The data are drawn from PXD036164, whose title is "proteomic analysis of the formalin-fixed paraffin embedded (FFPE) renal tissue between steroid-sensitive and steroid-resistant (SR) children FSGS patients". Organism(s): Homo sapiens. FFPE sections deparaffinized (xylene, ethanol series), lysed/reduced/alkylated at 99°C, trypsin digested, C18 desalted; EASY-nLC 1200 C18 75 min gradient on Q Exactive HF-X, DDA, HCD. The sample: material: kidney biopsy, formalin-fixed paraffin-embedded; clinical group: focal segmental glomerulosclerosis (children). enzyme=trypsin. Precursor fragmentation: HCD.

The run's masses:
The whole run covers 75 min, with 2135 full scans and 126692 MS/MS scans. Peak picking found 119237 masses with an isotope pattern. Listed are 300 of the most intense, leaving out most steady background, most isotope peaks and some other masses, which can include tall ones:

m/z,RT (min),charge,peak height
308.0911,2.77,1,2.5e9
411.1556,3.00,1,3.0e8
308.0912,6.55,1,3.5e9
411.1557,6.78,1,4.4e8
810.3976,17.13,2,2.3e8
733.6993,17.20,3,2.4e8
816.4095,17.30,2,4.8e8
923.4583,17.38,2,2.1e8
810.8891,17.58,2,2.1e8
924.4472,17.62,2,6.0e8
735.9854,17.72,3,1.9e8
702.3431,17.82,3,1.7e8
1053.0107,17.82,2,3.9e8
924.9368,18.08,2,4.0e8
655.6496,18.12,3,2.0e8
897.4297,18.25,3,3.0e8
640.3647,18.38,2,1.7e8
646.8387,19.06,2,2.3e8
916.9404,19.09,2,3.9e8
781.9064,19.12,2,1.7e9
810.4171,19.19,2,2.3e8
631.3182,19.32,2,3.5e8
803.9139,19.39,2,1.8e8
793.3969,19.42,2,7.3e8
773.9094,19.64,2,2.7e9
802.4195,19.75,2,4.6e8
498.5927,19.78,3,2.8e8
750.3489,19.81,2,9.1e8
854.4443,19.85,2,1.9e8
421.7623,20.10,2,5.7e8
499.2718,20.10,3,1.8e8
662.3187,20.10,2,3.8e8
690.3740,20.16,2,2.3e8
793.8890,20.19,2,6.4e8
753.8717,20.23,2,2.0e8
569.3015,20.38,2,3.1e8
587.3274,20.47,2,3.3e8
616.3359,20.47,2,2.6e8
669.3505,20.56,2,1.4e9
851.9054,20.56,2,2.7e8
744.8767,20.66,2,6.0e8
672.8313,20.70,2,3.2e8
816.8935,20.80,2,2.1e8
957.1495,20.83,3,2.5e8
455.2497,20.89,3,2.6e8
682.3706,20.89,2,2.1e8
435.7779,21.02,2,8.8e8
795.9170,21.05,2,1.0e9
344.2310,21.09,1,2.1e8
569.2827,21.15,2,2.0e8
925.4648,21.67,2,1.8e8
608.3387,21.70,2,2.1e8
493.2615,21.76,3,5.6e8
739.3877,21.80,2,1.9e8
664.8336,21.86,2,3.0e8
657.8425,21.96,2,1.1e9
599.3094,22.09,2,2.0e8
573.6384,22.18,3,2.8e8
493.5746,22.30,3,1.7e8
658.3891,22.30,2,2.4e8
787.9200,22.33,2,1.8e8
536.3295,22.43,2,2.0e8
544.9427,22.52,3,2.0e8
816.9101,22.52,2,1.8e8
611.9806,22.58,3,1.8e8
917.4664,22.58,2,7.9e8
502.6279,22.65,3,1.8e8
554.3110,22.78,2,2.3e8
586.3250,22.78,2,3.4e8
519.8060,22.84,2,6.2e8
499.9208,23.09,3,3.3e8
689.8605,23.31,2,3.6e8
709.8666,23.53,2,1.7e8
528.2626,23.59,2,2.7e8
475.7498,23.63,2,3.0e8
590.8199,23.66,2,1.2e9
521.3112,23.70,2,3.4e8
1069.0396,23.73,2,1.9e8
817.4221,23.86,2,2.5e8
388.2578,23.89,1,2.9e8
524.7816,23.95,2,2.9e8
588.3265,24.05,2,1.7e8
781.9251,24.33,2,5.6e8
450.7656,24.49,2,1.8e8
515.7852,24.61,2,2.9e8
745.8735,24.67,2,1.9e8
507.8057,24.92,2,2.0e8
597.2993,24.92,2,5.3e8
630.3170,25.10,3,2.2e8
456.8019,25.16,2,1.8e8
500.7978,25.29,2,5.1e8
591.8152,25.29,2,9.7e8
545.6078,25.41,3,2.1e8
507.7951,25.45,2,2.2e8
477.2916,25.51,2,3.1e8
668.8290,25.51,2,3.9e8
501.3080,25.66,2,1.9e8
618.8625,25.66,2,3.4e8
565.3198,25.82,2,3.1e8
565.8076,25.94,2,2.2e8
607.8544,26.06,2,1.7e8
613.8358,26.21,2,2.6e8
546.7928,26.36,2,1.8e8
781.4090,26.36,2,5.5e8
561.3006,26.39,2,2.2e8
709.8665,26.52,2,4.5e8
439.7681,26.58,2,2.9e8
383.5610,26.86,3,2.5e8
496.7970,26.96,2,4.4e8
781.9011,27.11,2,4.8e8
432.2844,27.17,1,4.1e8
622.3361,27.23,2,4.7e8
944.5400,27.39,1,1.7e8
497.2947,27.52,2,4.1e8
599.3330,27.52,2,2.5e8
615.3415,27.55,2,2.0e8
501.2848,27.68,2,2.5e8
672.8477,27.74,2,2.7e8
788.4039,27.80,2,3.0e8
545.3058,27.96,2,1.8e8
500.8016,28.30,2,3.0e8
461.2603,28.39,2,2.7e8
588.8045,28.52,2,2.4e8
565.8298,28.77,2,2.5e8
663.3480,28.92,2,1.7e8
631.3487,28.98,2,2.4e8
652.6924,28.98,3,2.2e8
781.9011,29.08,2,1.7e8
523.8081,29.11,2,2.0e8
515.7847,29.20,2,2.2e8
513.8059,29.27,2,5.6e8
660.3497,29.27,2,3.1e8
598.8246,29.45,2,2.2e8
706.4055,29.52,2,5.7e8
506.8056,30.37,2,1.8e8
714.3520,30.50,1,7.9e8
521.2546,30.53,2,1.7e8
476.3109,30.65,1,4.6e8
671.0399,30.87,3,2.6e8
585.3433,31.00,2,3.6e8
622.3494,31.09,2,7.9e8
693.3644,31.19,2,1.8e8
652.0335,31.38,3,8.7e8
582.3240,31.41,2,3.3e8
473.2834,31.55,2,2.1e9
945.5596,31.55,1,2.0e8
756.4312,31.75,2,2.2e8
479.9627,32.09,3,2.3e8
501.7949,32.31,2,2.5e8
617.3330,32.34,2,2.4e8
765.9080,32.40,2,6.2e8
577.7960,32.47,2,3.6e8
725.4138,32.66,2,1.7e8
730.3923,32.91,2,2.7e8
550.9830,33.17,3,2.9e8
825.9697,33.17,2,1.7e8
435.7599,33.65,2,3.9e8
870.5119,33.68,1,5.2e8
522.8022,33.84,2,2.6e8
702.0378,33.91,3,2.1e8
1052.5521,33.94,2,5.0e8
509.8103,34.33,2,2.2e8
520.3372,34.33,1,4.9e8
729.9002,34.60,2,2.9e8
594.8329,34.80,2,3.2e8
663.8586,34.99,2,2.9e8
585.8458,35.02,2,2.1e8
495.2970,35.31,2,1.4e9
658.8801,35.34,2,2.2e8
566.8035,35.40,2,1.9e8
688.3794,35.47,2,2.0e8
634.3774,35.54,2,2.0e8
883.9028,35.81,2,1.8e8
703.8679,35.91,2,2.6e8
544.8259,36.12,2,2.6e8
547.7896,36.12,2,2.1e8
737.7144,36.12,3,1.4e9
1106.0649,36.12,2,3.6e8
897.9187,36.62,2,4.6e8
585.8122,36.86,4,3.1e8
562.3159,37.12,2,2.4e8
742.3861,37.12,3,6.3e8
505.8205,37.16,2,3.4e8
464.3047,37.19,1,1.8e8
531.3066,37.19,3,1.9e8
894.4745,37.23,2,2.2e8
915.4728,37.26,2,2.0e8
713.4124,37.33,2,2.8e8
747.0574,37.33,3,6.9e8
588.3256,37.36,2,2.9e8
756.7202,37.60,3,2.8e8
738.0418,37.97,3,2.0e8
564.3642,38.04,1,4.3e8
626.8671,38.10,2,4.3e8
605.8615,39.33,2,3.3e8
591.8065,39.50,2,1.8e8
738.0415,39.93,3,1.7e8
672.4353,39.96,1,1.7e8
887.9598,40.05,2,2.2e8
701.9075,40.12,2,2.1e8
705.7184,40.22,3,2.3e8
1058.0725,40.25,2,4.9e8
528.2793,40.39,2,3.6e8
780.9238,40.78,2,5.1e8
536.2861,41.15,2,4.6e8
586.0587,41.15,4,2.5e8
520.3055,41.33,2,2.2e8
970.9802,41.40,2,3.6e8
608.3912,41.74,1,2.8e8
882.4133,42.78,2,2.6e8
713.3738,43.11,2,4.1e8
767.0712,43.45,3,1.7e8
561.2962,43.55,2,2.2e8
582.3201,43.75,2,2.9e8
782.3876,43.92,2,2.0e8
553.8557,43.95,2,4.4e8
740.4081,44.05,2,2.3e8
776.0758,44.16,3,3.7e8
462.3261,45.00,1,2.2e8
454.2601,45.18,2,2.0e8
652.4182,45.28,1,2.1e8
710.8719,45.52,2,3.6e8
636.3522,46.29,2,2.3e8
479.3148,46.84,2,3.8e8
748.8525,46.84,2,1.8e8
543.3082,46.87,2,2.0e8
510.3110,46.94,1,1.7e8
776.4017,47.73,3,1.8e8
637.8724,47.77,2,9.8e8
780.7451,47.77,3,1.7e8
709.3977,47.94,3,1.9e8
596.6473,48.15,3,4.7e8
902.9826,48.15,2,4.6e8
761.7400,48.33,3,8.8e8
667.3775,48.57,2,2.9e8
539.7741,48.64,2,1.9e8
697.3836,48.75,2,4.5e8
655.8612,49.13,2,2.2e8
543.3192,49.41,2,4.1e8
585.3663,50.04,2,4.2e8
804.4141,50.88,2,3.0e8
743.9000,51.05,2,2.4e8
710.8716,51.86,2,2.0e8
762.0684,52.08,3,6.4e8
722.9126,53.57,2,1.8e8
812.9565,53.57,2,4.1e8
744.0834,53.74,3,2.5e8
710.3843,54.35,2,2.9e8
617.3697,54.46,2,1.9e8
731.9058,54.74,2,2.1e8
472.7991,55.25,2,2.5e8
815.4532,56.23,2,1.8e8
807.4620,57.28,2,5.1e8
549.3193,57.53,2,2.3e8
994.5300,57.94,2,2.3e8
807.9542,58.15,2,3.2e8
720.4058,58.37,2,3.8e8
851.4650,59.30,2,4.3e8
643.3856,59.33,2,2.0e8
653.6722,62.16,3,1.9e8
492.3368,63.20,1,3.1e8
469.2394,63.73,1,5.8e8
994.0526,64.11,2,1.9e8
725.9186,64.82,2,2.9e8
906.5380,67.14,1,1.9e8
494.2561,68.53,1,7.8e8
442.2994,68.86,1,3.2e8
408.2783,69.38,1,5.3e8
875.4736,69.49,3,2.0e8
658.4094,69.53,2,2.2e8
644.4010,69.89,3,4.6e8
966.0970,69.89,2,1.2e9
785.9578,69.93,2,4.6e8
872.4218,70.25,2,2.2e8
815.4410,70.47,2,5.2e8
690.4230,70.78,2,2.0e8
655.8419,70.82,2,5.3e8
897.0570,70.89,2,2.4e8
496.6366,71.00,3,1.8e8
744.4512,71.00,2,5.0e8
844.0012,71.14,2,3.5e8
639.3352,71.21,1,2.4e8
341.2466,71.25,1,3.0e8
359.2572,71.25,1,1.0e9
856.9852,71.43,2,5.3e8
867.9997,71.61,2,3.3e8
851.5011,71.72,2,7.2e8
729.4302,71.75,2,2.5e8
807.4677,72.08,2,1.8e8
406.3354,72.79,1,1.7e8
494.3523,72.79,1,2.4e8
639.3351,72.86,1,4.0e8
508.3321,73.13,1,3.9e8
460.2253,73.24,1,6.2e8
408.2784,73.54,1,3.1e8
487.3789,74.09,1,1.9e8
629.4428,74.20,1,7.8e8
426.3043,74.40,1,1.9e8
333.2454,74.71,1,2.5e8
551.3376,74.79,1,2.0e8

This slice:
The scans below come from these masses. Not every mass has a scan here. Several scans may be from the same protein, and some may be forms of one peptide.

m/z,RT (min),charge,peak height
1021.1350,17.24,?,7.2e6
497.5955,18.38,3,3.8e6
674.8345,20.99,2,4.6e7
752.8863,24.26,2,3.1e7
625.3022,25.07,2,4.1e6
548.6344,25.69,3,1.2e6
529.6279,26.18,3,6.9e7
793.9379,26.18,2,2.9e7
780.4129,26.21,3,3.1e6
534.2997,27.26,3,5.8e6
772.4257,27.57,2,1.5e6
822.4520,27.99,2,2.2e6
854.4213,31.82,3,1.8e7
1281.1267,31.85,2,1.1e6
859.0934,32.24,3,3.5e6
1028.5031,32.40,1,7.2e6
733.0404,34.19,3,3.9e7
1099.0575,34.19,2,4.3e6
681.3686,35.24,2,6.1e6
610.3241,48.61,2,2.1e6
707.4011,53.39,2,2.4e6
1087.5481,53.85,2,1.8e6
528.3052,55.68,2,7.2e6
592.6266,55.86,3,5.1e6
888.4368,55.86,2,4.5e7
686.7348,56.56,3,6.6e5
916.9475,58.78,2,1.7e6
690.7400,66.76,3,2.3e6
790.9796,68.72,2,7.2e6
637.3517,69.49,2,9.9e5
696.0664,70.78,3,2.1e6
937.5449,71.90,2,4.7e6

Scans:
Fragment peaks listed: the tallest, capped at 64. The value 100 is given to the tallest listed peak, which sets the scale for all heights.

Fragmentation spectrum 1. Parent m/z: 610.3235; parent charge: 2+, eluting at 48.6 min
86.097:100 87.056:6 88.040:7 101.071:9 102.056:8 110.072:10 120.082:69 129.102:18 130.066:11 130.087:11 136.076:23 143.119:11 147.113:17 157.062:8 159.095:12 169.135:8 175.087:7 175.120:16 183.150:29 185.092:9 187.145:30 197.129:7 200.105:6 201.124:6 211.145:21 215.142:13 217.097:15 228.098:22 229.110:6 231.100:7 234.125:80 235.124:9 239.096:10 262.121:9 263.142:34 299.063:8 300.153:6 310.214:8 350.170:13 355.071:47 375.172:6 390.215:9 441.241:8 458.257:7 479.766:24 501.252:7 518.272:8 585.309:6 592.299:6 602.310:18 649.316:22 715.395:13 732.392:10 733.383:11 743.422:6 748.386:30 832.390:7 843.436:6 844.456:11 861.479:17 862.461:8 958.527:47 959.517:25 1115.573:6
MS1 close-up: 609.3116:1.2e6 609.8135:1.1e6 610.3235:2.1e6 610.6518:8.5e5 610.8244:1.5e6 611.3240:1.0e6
Interpretation: NFPLVMQGWK
Reliability: 0.99
Alternative assignments: none
Source protein: Aldehyde dehydrogenase X, mitochondrial (ALDH1B1, P30837)
Assigned peaks:
86.097 immonium L/I
87.056 a1
101.071 immonium Q
120.082 immonium F
129.102 y1-H2O
130.087 y1-NH3
147.113 y1
159.095 immonium W
183.150 internal PL-CO
211.145 internal PL
234.125 a2
262.121 b2
310.214 internal PLV
390.215 y3
479.766 y8(2+)
501.252 y4-NH3
518.272 y4
649.316 y5
748.386 y6
844.456 y7-NH3
861.479 y7
958.527 y8

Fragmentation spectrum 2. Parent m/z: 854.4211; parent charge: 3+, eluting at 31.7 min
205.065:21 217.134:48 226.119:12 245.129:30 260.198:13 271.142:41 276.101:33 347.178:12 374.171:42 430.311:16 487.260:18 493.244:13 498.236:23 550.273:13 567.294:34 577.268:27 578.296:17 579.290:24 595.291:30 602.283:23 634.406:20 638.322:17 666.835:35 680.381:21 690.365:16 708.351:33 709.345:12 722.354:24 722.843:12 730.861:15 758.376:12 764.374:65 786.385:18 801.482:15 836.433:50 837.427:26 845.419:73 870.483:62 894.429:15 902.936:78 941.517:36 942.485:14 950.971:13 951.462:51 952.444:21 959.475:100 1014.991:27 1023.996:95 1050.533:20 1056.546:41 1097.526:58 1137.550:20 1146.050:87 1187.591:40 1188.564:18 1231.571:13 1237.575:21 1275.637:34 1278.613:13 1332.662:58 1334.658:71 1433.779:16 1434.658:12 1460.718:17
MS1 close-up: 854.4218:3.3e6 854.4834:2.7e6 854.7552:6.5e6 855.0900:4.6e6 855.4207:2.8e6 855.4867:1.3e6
Interpretation: VGNPFELDTQQGPQVDKEQFER
Reliability: 0.99
Alternative assignments: none
Source protein: Aldehyde dehydrogenase X, mitochondrial (ALDH1B1, P30837)
Assigned peaks:
217.134 internal PF-CO
226.119 y3(2+)
245.129 internal PF
271.142 b3
374.171 internal PFE
487.260 internal PFEL
498.236 b5-NH3
579.290 y4
602.283 internal PFELD
638.322 y10(2+)
666.835 y11(2+)
722.354 y12-NH3(2+)
730.861 y12(2+)
764.374 y19(3+)
786.385 y13-NH3(2+)
836.433 y6
845.419 y14(2+)
894.429 y15-NH3(2+)
902.936 y15(2+)
950.971 y16-NH3(2+)
951.462 y7
959.475 y16(2+)
1014.991 y17-H2O(2+)
1023.996 y17(2+)
1050.533 y8
1097.526 y18(2+)
1137.550 y19-NH3(2+)
1146.050 y19(2+)
1231.571 y21(2+)
1275.637 y10
1332.662 y11
1460.718 y12

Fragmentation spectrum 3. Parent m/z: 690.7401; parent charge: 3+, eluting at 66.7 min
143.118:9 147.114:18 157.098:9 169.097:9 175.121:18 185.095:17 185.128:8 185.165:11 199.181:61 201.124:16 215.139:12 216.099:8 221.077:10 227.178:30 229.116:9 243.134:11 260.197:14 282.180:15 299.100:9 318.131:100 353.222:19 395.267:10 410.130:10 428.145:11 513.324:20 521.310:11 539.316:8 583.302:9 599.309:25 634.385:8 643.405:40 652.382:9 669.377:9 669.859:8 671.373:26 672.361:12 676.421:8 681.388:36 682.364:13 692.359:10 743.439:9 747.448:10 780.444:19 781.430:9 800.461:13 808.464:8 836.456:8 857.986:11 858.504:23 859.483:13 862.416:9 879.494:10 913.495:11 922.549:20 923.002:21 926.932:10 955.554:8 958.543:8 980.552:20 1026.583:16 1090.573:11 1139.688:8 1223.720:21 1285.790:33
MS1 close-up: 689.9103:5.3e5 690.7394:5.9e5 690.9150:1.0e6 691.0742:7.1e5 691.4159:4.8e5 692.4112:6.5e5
Interpretation: ILEDNSIPQVK(+14.02)DIIFAIK
Reliability: 0.25
Alternative assignments: ILEDNSIPQVKD(+14.02)IIFAIK, probability 0.10; none of these, probability 0.65
The site of the modification is ambiguous.
Source protein: Pyruvate dehydrogenase E1 component subunit beta, mitochondrial (PDHB, P11177), if the peptide is right
Assigned peaks for the leading candidate:
147.114 y1
199.181 a2
227.178 b2
260.197 y2
634.385 y11-H2O(2+)
643.405 y11(2+)
800.461 y14(2+)
857.986 y15(2+)
913.495 y16-H2O(2+)
1285.790 y11

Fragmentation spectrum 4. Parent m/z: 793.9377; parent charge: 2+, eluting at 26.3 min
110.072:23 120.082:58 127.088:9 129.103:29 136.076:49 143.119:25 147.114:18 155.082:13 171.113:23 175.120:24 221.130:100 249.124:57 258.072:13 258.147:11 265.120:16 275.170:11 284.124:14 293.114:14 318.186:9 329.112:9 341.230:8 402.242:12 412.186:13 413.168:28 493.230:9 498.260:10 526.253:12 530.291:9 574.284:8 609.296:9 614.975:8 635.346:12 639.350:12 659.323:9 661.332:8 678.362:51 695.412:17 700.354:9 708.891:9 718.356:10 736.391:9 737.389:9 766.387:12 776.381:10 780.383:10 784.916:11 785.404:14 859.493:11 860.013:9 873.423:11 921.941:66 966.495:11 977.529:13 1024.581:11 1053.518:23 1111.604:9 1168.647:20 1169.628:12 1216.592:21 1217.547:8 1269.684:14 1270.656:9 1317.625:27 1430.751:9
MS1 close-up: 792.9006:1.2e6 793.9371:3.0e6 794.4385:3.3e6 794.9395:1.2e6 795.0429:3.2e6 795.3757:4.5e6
Interpretation: VAFTGSTEVGHLIQK
Reliability: 0.99
Alternative assignments: none
Source protein: Aldehyde dehydrogenase X, mitochondrial (ALDH1B1, P30837)
Assigned peaks:
110.072 immonium H
120.082 immonium F
129.103 y1-H2O
143.119 a2
147.114 y1
171.113 b2
258.147 y2-NH3
275.170 y2
318.186 b3
635.346 y12(2+)
695.412 y6
700.354 y13-NH3(2+)
708.891 y13(2+)
784.916 precursor-H2O(2+)
785.404 precursor-NH3(2+)
1024.581 y9
1111.604 y10
1168.647 y11
1269.684 y12

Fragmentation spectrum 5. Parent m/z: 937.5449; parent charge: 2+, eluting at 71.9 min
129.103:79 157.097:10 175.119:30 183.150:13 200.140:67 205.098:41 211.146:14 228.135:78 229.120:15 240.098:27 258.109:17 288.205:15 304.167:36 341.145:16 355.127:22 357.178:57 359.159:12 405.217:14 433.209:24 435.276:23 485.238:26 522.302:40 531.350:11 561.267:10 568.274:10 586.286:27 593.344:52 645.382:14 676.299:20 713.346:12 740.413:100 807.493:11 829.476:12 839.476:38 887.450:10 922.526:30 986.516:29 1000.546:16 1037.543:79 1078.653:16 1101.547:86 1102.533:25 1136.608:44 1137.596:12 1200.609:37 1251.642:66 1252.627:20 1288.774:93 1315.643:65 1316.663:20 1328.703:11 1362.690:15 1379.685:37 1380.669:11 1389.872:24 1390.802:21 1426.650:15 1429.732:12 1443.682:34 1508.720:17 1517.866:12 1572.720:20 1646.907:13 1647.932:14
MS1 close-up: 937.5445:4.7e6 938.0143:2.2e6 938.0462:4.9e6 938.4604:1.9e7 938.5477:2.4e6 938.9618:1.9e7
Interpretation: (+57.02)-VAEQTPLSALYLASLIK
Reliability: 0.90
Alternative assignments: none
Source protein: Aldehyde dehydrogenase X, mitochondrial (ALDH1B1, P30837)
Assigned peaks:
129.103 a1
157.097 b1
200.140 a2
228.135 b2
341.145 internal EQT-H2O
357.178 b3
359.159 internal EQT
485.238 b4
531.350 y5
568.274 b5-H2O
586.286 b5
807.493 y7
1078.653 y10
1288.774 y12

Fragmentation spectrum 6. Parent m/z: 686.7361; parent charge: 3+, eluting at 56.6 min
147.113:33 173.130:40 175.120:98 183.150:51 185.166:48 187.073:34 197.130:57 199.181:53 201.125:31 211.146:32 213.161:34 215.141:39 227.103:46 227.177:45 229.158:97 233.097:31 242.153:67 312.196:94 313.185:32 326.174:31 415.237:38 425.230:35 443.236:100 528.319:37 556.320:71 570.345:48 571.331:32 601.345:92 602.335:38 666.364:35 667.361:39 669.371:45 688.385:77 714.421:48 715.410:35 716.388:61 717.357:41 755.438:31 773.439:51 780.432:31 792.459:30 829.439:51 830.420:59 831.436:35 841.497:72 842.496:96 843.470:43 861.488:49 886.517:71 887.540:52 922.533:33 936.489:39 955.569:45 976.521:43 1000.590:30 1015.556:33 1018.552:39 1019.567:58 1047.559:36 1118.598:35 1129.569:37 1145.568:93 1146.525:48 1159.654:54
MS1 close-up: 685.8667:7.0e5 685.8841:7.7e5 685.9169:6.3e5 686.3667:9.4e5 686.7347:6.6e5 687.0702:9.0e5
Interpretation: AAVIGLTKSVAADFIQQGIR
Reliability: 0.90
Alternative assignments: none
Source protein: Dehydrogenase/reductase SDR family member 6 (BDH2, Q9BUT1)
Assigned peaks:
175.120 y1
242.153 b3
601.345 y5
714.421 y6
843.470 y16-H2O(2+)
861.488 y7
976.521 y8
1047.559 y9
1118.598 y10

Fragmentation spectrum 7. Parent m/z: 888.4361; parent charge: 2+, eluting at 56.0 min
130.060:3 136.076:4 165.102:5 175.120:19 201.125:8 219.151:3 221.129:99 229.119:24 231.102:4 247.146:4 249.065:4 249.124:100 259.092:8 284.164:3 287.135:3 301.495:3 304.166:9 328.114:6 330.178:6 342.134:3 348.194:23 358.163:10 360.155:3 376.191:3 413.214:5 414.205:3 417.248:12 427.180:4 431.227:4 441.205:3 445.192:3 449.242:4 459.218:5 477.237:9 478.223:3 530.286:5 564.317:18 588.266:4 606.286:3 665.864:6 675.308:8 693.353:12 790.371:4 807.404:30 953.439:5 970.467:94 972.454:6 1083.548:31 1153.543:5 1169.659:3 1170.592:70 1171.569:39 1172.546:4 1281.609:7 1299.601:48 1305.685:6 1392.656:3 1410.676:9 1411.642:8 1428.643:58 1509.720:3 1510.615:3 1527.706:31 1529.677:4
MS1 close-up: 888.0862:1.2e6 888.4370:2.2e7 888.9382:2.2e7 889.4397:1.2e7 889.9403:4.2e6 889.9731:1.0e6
Interpretation: TFVEESIYNEFLER
Reliability: 0.99
Alternative assignments: none
Source protein: Aldehyde dehydrogenase X, mitochondrial (ALDH1B1, P30837)
Assigned peaks:
136.076 immonium Y
175.120 y1
201.125 internal SI
219.151 internal FV-CO
221.129 a2
229.119 internal VE
247.146 internal FV
249.124 b2
259.092 internal EE
287.135 y2-NH3
304.166 y2
330.178 b3-H2O
348.194 b3
358.163 internal VEE
376.191 internal FVE
417.248 y3
445.192 internal VEES
449.242 a4
459.218 b4-H2O
477.237 b4
564.317 y4
588.266 b5-H2O
606.286 b5
675.308 b6-H2O
693.353 y5
790.371 y6-NH3
807.404 y6
953.439 y7-NH3
970.467 y7
1083.548 y8
1153.543 y9-NH3
1170.592 y9
1281.609 y10-H2O
1410.676 y11-H2O
1411.642 y11-NH3
1509.720 y12-H2O

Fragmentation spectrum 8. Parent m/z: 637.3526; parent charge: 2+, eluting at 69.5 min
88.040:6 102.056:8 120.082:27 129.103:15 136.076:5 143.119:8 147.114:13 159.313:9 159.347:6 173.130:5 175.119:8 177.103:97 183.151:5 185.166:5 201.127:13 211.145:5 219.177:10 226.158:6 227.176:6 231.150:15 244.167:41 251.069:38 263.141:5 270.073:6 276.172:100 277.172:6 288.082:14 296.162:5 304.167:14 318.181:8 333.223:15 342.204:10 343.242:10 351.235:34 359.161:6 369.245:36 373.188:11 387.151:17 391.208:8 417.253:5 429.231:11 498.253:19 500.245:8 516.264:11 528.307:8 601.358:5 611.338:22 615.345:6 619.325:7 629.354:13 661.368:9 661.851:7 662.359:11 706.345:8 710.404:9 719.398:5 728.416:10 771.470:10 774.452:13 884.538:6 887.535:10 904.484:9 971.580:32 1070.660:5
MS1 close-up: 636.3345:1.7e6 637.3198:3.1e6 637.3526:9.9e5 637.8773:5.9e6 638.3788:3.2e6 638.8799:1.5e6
Interpretation: (+27.99)-GSDVIIMLVGNK
Reliability: 0.35
Alternative assignments: none of these, probability 0.65
Source protein: Ras-related protein Rab-6A (RAB6A, P20340) (or a close relative), if the peptide is right
Assigned peaks:
88.040 immonium D
129.103 y1-H2O
147.114 y1
270.073 b3-H2O
288.082 b3
318.181 y3
387.151 b4
417.253 y4
500.245 b5
661.368 y6
774.452 y7
887.535 y8

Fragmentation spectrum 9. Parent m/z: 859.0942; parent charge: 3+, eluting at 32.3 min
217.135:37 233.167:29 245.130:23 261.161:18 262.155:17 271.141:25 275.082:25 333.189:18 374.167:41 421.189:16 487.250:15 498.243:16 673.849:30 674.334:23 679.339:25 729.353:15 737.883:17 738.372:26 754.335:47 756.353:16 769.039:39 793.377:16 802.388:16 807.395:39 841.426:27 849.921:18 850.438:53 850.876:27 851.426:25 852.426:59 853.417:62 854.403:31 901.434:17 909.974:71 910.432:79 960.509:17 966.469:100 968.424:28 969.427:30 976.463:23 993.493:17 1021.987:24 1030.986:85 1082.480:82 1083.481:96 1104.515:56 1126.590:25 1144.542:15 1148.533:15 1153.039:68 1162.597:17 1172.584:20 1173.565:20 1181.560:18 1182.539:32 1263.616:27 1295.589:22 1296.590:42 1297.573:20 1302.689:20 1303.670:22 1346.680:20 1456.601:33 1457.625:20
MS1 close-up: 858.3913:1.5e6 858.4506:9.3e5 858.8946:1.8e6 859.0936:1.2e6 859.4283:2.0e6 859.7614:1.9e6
Interpretation: VGNPFELDTQQGPQVDK(+14.02)EQFER
Reliability: 0.20
Alternative assignments: VGNPFELDTQQGPQVDKE(+14.02)QFER, probability 0.10; VGNPFELDTQQGPQVDKEQFE(+14.02)R, probability 0.10; none of these, probability 0.60
The site of the modification is ambiguous.
Source protein: Aldehyde dehydrogenase X, mitochondrial (ALDH1B1, P30837), if the peptide is right
Assigned peaks for the leading candidate:
271.141 b3
374.167 internal PFE
487.250 internal PFEL
498.243 b5-NH3
673.849 y11(2+)
729.353 y12-NH3(2+)
769.039 y19(3+)
793.377 y13-NH3(2+)
850.438 y6
852.426 y14(2+)
853.417 precursor-NH3(3+)
854.403 b8-H2O
901.434 y15-NH3(2+)
966.469 y16(2+)
1021.987 y17-H2O(2+)
1030.986 y17(2+)
1104.515 y18(2+)
1144.542 y19-NH3(2+)
1153.039 y19(2+)
1346.680 y11

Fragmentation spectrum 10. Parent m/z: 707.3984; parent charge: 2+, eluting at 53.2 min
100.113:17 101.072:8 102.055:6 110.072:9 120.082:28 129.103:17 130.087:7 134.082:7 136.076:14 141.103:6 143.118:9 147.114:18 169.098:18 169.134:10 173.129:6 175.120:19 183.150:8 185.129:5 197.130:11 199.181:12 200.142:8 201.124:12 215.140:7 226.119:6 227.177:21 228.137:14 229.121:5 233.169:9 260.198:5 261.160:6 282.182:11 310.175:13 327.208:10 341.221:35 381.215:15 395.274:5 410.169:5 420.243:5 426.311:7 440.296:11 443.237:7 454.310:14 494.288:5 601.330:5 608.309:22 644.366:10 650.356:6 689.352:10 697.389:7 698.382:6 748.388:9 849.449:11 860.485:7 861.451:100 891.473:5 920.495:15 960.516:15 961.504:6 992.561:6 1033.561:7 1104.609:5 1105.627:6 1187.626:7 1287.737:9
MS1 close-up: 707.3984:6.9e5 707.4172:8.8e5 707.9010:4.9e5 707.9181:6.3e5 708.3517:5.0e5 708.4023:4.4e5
Interpretation: (+27.99)-LAPALATGNTVVMK
Reliability: 0.85
Alternative assignments: none of these, probability 0.15
Source protein: Aldehyde dehydrogenase X, mitochondrial (ALDH1B1, P30837)
Assigned peaks:
129.103 y1-H2O
130.087 y1-NH3
147.114 y1
185.129 a2
282.182 a3
310.175 b3
381.215 b4
494.288 b5
601.330 y12(2+)
698.382 precursor-H2O(2+)
748.388 y7
849.449 y8
920.495 y9
1033.561 y10
1104.609 y11

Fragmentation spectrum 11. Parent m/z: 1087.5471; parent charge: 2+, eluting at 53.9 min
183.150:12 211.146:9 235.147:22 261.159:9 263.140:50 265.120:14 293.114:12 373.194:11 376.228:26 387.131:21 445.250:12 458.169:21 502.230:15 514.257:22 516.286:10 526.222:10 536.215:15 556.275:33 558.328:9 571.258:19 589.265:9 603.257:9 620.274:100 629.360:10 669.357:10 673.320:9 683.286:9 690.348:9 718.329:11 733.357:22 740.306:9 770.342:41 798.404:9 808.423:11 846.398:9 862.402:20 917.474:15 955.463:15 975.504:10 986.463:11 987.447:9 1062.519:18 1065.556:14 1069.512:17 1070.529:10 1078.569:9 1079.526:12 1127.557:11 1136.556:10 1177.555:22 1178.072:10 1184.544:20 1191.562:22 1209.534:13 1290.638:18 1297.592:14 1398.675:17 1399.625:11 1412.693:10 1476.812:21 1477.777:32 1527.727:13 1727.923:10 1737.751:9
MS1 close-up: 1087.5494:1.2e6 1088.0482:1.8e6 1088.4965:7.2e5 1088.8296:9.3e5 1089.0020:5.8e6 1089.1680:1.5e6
Interpretation: VYLASLETLDNGKPFQESY
Reliability: 0.98
Alternative assignments: none
Source protein: Aldehyde dehydrogenase X, mitochondrial (ALDH1B1, P30837)
Assigned peaks:
235.147 a2
263.140 b2
373.194 internal PFQ
376.228 b3
516.286 b5-H2O
526.222 y4
589.265 internal PFQES
629.360 b6-H2O
770.342 y6
955.463 y8
1069.512 y9
1184.544 y10
1297.592 y11
1398.675 y12
1527.727 y13

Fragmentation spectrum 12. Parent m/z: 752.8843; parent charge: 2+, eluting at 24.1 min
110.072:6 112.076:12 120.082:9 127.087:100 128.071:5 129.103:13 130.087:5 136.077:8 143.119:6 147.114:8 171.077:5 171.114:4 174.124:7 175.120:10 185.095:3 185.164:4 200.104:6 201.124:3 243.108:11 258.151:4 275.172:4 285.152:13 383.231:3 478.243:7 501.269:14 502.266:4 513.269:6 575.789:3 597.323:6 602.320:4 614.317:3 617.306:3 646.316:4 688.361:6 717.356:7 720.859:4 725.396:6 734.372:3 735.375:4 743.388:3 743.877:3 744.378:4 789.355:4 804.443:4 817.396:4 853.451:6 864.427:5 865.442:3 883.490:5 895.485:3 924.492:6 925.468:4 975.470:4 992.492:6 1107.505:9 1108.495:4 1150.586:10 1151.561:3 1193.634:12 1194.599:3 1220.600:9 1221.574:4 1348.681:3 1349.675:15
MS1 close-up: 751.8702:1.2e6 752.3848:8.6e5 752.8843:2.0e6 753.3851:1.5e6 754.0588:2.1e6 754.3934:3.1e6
Interpretation: K(+27.99)QIDQFANEVER
Reliability: 0.75
Alternative assignments: none of these, probability 0.25
Source protein: Dehydrogenase/reductase SDR family member 6 (BDH2, Q9BUT1), if the peptide is right
Assigned peaks:
120.082 immonium F
129.103 a1
175.120 y1
478.243 b8-H2O(2+)
513.269 b4
646.316 y5
717.356 y6
743.877 precursor-H2O(2+)
744.378 precursor-H2O(2+)+i
864.427 y7
975.470 y8-NH3
992.492 y8
1107.505 y9
1220.600 y10

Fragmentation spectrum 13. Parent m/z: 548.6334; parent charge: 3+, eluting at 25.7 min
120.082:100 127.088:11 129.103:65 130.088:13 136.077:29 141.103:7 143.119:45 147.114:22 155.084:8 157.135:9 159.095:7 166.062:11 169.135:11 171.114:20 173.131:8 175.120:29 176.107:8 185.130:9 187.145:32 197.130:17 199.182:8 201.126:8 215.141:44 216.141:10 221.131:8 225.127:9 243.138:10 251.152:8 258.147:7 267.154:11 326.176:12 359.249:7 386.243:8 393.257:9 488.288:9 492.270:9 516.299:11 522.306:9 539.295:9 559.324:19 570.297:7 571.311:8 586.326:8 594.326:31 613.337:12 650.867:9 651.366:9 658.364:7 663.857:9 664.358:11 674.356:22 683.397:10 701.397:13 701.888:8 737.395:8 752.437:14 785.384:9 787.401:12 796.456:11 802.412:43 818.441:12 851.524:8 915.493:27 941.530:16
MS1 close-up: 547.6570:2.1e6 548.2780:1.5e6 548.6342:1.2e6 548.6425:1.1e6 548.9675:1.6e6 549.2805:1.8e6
Interpretation: VAFTGSTEVGH(+57.02)LIQK
Reliability: 0.35
Alternative assignments: none of these, probability 0.65
Source protein: Aldehyde dehydrogenase X, mitochondrial (ALDH1B1, P30837), if the peptide is right
Assigned peaks:
120.082 immonium F
129.103 y1-H2O
130.088 y1-NH3
143.119 a2
147.114 y1
171.114 b2
258.147 y2-NH3
613.337 y11(2+)
663.857 y12(2+)
664.358 y12(2+)+i
737.395 y13(2+)
752.437 y6
851.524 y7

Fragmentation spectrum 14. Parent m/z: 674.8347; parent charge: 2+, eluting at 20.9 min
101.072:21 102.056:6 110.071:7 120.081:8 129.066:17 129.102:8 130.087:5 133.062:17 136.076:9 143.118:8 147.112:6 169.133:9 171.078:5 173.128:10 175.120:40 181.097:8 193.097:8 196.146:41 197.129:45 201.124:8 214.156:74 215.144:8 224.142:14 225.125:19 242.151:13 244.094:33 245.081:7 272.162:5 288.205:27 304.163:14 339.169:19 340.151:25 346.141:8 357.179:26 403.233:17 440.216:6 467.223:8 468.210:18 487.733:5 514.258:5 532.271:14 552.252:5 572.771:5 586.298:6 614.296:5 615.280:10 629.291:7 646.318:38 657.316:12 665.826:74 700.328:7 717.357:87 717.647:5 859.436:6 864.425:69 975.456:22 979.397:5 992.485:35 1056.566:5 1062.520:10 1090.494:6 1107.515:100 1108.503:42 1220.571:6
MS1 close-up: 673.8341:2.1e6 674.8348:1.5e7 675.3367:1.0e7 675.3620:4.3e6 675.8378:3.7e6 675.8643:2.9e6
Interpretation: QIDQFANEVER
Reliability: 0.99
Alternative assignments: none
Source protein: Dehydrogenase/reductase SDR family member 6 (BDH2, Q9BUT1)
Assigned peaks:
101.072 a1
102.056 immonium E
120.081 immonium F
175.120 y1
214.156 a2
224.142 b2-H2O
225.125 b2-NH3
242.151 b2
244.094 internal DQ
304.163 y2
339.169 b3-H2O
340.151 b3-NH3
357.179 b3
403.233 y3
467.223 b4-H2O
468.210 b4-NH3
532.271 y4
614.296 b5-H2O
615.280 b5-NH3
629.291 y5-NH3
646.318 y5
665.826 precursor-H2O(2+)
700.328 y6-NH3
717.357 y6
864.425 y7
975.456 y8-NH3
992.485 y8
1090.494 y9-NH3
1107.515 y9

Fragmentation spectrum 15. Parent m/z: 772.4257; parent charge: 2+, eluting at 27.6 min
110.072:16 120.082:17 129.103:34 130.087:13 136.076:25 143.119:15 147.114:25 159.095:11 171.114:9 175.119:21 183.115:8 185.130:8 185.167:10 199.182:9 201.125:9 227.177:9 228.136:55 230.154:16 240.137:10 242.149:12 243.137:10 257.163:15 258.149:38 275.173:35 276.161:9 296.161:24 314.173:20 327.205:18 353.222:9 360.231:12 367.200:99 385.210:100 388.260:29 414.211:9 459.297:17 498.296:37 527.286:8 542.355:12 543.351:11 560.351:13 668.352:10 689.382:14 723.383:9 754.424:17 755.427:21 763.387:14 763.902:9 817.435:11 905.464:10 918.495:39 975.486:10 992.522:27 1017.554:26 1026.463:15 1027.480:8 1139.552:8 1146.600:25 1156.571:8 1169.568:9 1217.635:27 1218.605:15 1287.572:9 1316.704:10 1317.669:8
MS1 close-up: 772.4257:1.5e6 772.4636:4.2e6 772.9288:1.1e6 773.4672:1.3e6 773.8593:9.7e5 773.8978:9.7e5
Interpretation: LNVAEVTQSE(+14.02)IAQK
Reliability: 0.85
Alternative assignments: none of these, probability 0.15
Source protein: Alpha-parvin (PARVA, Q9NVD7)
Assigned peaks:
129.103 y1-H2O
130.087 y1-NH3
147.114 y1
228.136 b2
257.163 y2-H2O
258.149 y2-NH3
275.173 y2
327.205 b3
459.297 y4
527.286 b5
689.382 y6
763.902 precursor-NH3(2+)
817.435 y7
918.495 y8
1017.554 y9
1146.600 y10
1217.635 y11
1316.704 y12

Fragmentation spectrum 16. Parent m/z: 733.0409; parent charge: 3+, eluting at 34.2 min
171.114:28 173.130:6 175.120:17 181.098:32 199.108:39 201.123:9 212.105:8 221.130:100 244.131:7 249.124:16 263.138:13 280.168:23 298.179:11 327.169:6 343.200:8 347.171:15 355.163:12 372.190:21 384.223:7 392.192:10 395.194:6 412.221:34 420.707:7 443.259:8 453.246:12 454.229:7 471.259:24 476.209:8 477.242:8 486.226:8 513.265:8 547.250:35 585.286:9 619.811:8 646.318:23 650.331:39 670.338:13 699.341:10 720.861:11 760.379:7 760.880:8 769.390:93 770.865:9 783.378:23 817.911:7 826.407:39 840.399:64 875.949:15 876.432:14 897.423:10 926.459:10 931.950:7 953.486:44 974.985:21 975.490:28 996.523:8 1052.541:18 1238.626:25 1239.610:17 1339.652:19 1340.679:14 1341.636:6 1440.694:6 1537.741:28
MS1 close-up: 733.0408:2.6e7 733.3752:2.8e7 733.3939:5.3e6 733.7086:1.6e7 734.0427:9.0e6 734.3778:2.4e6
Interpretation: TFPTVNPTTGEVIGHVAEGDR
Reliability: 0.99
Alternative assignments: none
Source protein: Aldehyde dehydrogenase X, mitochondrial (ALDH1B1, P30837)
Assigned peaks:
171.114 internal IG
173.130 internal TV-CO
175.120 y1
181.098 internal PT-H2O
199.108 internal PT
201.123 internal TV
212.105 internal NP
221.130 a2
249.124 b2
280.168 internal PTV-H2O
298.179 internal PTV
347.171 y3
392.192 y7(2+)
412.221 internal PTVN
420.707 y8(2+)
476.209 y4
477.242 y9(2+)
547.250 y5
585.286 internal PTTGEV
619.811 y12(2+)
646.318 y6
650.331 y19(3+)
670.338 y13(2+)
720.861 y14(2+)
760.379 y15-H2O(2+)
760.880 y15-NH3(2+)
769.390 y15(2+)
783.378 y7
826.407 y16(2+)
840.399 y8
875.949 y17(2+)
926.459 y18(2+)
953.486 y9
974.985 y19(2+)
975.490 y19(2+)+i
1052.541 y10
1238.626 y12
1339.652 y13
1340.679 b13-NH3
1440.694 y14
1537.741 y15

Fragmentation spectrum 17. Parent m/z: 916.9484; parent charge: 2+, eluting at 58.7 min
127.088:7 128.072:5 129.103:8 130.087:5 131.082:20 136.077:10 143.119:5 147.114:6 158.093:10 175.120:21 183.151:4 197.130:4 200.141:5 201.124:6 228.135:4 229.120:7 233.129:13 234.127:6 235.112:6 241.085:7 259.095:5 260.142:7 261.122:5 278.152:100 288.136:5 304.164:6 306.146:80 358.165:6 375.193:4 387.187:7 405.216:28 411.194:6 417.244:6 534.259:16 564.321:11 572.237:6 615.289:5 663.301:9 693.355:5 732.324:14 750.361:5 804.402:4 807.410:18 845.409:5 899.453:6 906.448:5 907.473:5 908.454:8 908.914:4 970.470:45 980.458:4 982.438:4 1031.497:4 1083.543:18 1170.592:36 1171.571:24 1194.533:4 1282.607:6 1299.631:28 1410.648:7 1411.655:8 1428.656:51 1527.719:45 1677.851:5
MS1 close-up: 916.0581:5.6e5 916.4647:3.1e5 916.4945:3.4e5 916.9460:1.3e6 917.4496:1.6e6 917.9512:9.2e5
Against scan 7, the neutral mass is about 57.02 Da heavier. Recurring here: that scan's y2, y3, y4, y5, y6, y7, y8 and y9. Moved by the same mass: that scan's b2 to 306.146, b3 to 405.216, b4 to 534.259, b5 to 663.301.
Interpretation: (+57.02)-TFVEESIYNEFLER
Reliability: 0.65
Alternative assignments: none of these, probability 0.35
Source protein: Aldehyde dehydrogenase X, mitochondrial (ALDH1B1, P30837), if the peptide is right
Assigned peaks:
131.082 a1
136.077 immonium Y
158.093 y1-NH3
175.120 y1
201.124 internal SI
229.120 internal VE
241.085 internal EE-H2O
259.095 internal EE
278.152 a2
288.136 b2-H2O
304.164 y2
306.146 b2
358.165 internal VEE
405.216 b3
417.244 y3
534.259 b4
564.321 y4
663.301 b5
693.355 y5
732.324 b6-H2O
807.410 y6
845.409 b7-H2O
970.470 y7
1083.543 y8
1170.592 y9
1282.607 y10-NH3
1299.631 y10
1410.648 y11-H2O
1411.655 y11-NH3
1428.656 y11
1527.719 y12

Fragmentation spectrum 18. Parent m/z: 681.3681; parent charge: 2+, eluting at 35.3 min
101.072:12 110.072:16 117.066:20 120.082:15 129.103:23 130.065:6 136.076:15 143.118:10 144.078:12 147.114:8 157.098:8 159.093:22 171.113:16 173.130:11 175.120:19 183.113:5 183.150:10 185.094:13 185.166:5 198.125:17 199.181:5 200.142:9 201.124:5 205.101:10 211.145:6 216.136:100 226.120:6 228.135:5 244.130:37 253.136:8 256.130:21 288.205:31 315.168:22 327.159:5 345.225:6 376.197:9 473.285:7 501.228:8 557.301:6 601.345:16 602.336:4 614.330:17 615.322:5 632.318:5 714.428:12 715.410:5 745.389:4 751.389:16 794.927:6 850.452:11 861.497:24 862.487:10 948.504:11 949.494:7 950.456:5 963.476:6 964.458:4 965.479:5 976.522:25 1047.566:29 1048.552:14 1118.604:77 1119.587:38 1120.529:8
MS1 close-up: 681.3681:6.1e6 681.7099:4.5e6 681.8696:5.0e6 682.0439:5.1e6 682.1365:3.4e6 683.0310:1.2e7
Against scan 6, this peptide measures about 696.46 Da lighter. Shared peaks include that scan's y1, y5, y6, y7, y8, y9 and y10.
Interpretation: (+57.02)-SVAADFIQQGIR
Reliability: 0.65
Alternative assignments: none of these, probability 0.35
Source protein: Dehydrogenase/reductase SDR family member 6 (BDH2, Q9BUT1), if the peptide is right
Assigned peaks:
101.072 immonium Q
117.066 a1
120.082 immonium F
143.118 internal VA-CO
171.113 internal VA
175.120 y1
216.136 a2
226.120 b2-H2O
244.130 b2
288.205 y2
315.168 b3
345.225 y3
473.285 y4
501.228 b5
601.345 y5
714.428 y6
861.497 y7
976.522 y8
1047.566 y9
1118.604 y10

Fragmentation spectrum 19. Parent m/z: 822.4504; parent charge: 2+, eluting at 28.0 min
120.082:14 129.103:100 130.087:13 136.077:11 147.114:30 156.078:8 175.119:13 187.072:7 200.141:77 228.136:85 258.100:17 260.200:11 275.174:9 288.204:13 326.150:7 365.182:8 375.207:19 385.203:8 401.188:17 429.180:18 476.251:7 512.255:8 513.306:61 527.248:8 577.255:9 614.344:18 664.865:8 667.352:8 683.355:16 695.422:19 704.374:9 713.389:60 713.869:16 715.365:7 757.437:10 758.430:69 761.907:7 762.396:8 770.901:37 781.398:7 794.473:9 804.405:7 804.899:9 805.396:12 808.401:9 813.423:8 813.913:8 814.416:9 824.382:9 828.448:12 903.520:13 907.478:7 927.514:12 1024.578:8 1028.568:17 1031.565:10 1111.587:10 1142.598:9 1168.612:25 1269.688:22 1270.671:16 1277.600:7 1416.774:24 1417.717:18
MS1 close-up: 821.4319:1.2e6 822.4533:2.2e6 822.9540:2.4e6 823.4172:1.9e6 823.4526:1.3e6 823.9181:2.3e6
Against scan 4, this peptide measures about 57.03 Da heavier. Shared peaks include scan 4's y1, y2, y6, y9 and y12. Moved by the same mass: scan 4's b2 to 228.136, b3 to 375.207, y10 to 1168.612 (y11 here).
Interpretation: (+57.02)-VAFTGSTEVGHLIQK
Reliability: 0.70
Alternative assignments: none of these, probability 0.30
Source protein: Aldehyde dehydrogenase X, mitochondrial (ALDH1B1, P30837), if the peptide is right
Assigned peaks:
120.082 immonium F
129.103 a1
130.087 y1-NH3
147.114 y1
200.141 a2
228.136 b2
275.174 y2
375.207 b3
476.251 b4
695.422 y6
794.473 y7
813.423 precursor-H2O(2+)
813.913 precursor-NH3(2+)
814.416 precursor-NH3(2+)+i
1024.578 y9
1168.612 y11
1269.688 y12
1416.774 y13

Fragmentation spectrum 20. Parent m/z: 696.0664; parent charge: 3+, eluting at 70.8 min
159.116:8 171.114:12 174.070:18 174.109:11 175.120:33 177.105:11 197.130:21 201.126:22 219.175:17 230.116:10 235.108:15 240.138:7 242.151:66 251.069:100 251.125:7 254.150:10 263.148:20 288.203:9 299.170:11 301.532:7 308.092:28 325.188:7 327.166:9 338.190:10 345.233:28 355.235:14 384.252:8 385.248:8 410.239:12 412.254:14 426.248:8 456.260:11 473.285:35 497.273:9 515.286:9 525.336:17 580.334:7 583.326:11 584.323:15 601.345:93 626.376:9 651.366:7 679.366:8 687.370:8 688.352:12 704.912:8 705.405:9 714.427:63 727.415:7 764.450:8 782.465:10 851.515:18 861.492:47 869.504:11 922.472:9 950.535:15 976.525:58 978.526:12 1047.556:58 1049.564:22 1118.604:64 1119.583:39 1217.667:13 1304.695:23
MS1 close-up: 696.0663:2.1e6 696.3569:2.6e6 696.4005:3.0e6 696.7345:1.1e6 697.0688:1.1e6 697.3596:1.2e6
Interpretation: no confident match

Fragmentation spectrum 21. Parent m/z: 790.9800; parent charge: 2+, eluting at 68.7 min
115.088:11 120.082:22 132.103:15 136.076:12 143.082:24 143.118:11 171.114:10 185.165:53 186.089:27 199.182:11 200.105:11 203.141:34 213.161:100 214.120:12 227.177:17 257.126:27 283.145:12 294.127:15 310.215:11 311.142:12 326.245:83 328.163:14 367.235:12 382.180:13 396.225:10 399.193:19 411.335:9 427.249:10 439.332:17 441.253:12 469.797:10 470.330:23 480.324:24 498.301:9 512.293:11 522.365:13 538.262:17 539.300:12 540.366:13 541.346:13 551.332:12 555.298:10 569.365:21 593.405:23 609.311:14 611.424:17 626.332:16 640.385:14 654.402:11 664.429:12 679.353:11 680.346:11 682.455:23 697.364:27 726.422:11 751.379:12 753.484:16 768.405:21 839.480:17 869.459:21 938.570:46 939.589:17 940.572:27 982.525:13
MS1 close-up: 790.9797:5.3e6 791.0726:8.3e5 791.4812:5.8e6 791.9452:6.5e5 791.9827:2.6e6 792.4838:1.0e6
Interpretation: VIILTAAAQGIGQAAAL
Reliability: 0.99
Alternative assignments: none
Source protein: Dehydrogenase/reductase SDR family member 6 (BDH2, Q9BUT1)
Assigned peaks:
132.103 y1
185.165 a2
203.141 y2
213.161 b2
214.120 internal AAA
257.126 internal AQG
326.245 b3
328.163 internal AAQG
411.335 a4
439.332 b4
522.365 b5-H2O
593.405 b6-H2O
611.424 b6
682.455 b7
753.484 b8
938.570 b10

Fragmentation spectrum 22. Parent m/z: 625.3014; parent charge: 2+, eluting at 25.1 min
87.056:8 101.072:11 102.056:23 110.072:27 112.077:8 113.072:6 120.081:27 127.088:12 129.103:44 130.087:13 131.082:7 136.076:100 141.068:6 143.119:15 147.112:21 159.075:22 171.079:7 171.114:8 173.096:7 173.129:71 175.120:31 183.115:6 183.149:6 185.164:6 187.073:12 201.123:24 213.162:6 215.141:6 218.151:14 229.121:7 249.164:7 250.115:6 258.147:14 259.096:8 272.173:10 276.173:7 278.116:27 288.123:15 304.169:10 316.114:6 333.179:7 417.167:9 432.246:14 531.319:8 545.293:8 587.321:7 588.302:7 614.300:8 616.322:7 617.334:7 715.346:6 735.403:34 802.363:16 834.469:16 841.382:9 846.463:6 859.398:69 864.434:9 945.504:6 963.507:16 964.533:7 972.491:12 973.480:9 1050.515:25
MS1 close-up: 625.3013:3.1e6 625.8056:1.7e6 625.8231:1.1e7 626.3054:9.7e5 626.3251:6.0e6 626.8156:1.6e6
Interpretation: GGYIGSTYFER
Reliability: 0.99
Alternative assignments: none
Source protein: NEDD8-conjugating enzyme Ubc12 (UBE2M, P61081)
Assigned peaks:
87.056 a2
102.056 immonium E
120.081 immonium F
136.076 immonium Y
175.120 y1
250.115 a3
258.147 internal IGS
278.116 b3
304.169 y2
614.300 y4
715.346 y5
841.382 y7-H2O
859.398 y7
972.491 y8
Further peaks fit a co-eluting peptide: TGEEVGFVVDAK, charge 2, m/z 625.82; its peaks: y1 147.112, y2 218.151, b3 288.123, y3 333.179, b4 417.167, y4 432.246, y5 531.319

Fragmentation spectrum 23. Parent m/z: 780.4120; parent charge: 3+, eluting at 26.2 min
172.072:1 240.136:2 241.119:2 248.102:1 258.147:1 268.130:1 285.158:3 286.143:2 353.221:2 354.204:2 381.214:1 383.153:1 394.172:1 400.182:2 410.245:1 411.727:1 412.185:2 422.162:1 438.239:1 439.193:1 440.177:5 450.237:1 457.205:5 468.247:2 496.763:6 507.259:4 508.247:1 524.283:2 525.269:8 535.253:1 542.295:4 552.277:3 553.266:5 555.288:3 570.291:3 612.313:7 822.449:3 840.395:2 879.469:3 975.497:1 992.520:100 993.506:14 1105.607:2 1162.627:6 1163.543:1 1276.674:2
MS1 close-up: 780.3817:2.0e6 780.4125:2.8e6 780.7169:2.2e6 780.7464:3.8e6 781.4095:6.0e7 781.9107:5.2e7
Interpretation: K(+14.02)TFPTVNPTTGEVIGHVAEGDR
Reliability: 0.25
Alternative assignments: KTFPTVNPTTGE(+14.02)VIGHVAEGDR, probability 0.10; none of these, probability 0.65
The site of the modification is ambiguous.
Source protein: Aldehyde dehydrogenase X, mitochondrial (ALDH1B1, P30837), if the peptide is right
Assigned peaks for the leading candidate:
412.185 y8-NH3(2+)
468.247 y9-H2O(2+)
542.295 b10-H2O(2+)
840.395 y8

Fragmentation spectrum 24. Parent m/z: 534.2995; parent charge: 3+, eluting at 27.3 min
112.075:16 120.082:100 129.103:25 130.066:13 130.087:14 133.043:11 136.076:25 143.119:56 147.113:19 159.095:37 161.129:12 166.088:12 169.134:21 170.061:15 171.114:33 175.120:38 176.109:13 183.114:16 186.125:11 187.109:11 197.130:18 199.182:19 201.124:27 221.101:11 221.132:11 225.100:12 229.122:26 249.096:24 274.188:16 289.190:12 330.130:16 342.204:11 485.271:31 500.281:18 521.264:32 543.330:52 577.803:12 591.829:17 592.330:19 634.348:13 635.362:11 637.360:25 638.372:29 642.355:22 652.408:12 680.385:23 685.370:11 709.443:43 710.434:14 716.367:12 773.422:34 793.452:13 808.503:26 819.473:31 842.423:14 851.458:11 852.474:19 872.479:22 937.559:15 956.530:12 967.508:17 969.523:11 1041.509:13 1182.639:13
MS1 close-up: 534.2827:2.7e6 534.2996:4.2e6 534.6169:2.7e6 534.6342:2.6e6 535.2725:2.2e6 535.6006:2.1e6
Interpretation: not identified

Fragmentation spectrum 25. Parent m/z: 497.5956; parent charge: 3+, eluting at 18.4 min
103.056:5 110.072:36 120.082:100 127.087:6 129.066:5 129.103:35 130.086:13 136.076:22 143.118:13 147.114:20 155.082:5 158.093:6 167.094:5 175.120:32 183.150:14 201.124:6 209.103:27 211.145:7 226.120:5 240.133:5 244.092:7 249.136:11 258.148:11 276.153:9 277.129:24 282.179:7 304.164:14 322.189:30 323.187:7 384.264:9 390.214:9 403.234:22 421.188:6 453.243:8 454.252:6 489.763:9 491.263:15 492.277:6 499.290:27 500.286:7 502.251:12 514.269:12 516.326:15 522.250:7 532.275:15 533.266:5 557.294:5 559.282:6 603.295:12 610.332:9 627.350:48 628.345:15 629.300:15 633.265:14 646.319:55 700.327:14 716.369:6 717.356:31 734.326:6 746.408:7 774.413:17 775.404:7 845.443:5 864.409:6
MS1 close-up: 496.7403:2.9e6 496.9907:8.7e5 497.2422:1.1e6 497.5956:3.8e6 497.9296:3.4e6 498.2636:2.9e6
Interpretation: KQID(+14.02)QFANEVER
Reliability: 0.35
Alternative assignments: K(+14.02)QIDQFANEVER, probability 0.35; none of these, probability 0.30
The site of the modification is ambiguous.
Source protein: Dehydrogenase/reductase SDR family member 6 (BDH2, Q9BUT1), if the peptide is right
Assigned peaks for the leading candidate:
120.082 immonium F
158.093 y1-NH3
175.120 y1
240.133 b2-NH3
244.092 internal NE
304.164 y2
403.234 y3
499.290 b4
514.269 y4-H2O
532.275 y4
627.350 b5
629.300 y5-NH3
646.319 y5
700.327 y6-NH3
717.356 y6
774.413 b6

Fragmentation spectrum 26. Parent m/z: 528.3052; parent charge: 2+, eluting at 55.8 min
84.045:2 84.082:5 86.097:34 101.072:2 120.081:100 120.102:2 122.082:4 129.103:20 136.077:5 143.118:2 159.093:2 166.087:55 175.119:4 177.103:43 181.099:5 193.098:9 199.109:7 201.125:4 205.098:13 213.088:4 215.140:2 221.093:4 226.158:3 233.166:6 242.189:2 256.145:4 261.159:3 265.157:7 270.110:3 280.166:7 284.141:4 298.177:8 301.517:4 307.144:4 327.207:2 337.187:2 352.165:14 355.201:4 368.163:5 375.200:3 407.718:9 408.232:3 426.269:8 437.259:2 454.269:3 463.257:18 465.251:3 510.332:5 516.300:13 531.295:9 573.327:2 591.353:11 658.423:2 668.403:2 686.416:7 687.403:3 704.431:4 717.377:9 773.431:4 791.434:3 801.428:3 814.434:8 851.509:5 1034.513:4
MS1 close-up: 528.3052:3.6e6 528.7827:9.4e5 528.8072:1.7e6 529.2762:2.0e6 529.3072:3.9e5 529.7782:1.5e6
Interpretation: GFFIKPTVF
Reliability: 0.99
Alternative assignments: none
Source protein: Aldehyde dehydrogenase X, mitochondrial (ALDH1B1, P30837)
Assigned peaks:
84.082 immonium K-NH3
86.097 immonium L/I
120.081 immonium F
166.087 y1
177.103 a2
181.099 internal PT-H2O
199.109 internal PT
201.125 internal TV
205.098 b2
226.158 internal KP
233.166 internal FI-CO
242.189 internal IK
261.159 internal FI
265.157 y2
280.166 internal PTV-H2O
298.177 internal PTV
337.187 b6-NH3(2+)
352.165 b3
408.232 internal FFI
437.259 a4
463.257 y4
465.251 b4
591.353 y5
686.416 y6-H2O
687.403 y6-NH3
704.431 y6
773.431 b7-H2O
851.509 y7

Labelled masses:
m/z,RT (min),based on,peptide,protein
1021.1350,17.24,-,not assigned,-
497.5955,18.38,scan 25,KQID(+14.02)QFANEVER (only a guess),"BDH2, if the peptide is right"
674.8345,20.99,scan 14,QIDQFANEVER,BDH2
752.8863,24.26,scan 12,K(+27.99)QIDQFANEVER (uncertain),"BDH2, if the peptide is right"
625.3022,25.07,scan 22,GGYIGSTYFER,UBE2M
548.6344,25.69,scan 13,VAFTGSTEVGH(+57.02)LIQK (only a guess),"ALDH1B1, if the peptide is right"
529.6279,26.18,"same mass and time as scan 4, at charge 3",VAFTGSTEVGHLIQK,ALDH1B1
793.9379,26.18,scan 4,VAFTGSTEVGHLIQK,ALDH1B1
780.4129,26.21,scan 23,K(+14.02)TFPTVNPTTGEVIGHVAEGDR (only a guess),"ALDH1B1, if the peptide is right"
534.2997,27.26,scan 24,not assigned,-
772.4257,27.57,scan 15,LNVAEVTQSE(+14.02)IAQK,PARVA
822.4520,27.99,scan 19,(+57.02)-VAFTGSTEVGHLIQK (uncertain),"ALDH1B1, if the peptide is right"
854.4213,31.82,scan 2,VGNPFELDTQQGPQVDKEQFER,ALDH1B1
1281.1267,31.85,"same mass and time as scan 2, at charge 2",VGNPFELDTQQGPQVDKEQFER,ALDH1B1
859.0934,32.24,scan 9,VGNPFELDTQQGPQVDK(+14.02)EQFER (only a guess),"ALDH1B1, if the peptide is right"
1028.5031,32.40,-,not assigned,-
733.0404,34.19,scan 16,TFPTVNPTTGEVIGHVAEGDR,ALDH1B1
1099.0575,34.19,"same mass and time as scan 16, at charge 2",TFPTVNPTTGEVIGHVAEGDR,ALDH1B1
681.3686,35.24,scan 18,(+57.02)-SVAADFIQQGIR (uncertain),"BDH2, if the peptide is right"
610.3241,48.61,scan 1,NFPLVMQGWK,ALDH1B1
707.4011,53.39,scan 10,(+27.99)-LAPALATGNTVVMK,ALDH1B1
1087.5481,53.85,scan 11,VYLASLETLDNGKPFQESY,ALDH1B1
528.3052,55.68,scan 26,GFFIKPTVF,ALDH1B1
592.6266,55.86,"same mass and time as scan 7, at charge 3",TFVEESIYNEFLER,ALDH1B1
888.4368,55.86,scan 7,TFVEESIYNEFLER,ALDH1B1
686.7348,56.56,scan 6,AAVIGLTKSVAADFIQQGIR,BDH2
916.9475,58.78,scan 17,(+57.02)-TFVEESIYNEFLER (uncertain),"ALDH1B1, if the peptide is right"
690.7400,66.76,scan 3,ILEDNSIPQVK(+14.02)DIIFAIK (only a guess),"PDHB, if the peptide is right"
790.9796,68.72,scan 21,VIILTAAAQGIGQAAAL,BDH2
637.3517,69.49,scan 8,(+27.99)-GSDVIIMLVGNK (only a guess),"RAB6A (or a close relative), if the peptide is right"
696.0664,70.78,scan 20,not assigned,-
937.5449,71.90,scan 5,(+57.02)-VAEQTPLSALYLASLIK,ALDH1B1

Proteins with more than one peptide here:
- Scans 1, 2, 4, 5, 7, 10, 11, 16 and 26: 9 peptides of Aldehyde dehydrogenase X, mitochondrial (ALDH1B1, P30837). These scans cover residues 53-73, 117-135, 186-226, 258-272, 325-338, 348-369 and 395-403 of its 517 residues. Scans 9, 13, 17, 19 and 23 may belong here too.
- Scans 6, 14 and 21: 3 peptides of Dehydrogenase/reductase SDR family member 6 (BDH2, Q9BUT1). These scans cover residues 8-24, 64-74 and 152-171 of its 245 residues. Scans 12, 18 and 25 may belong here too.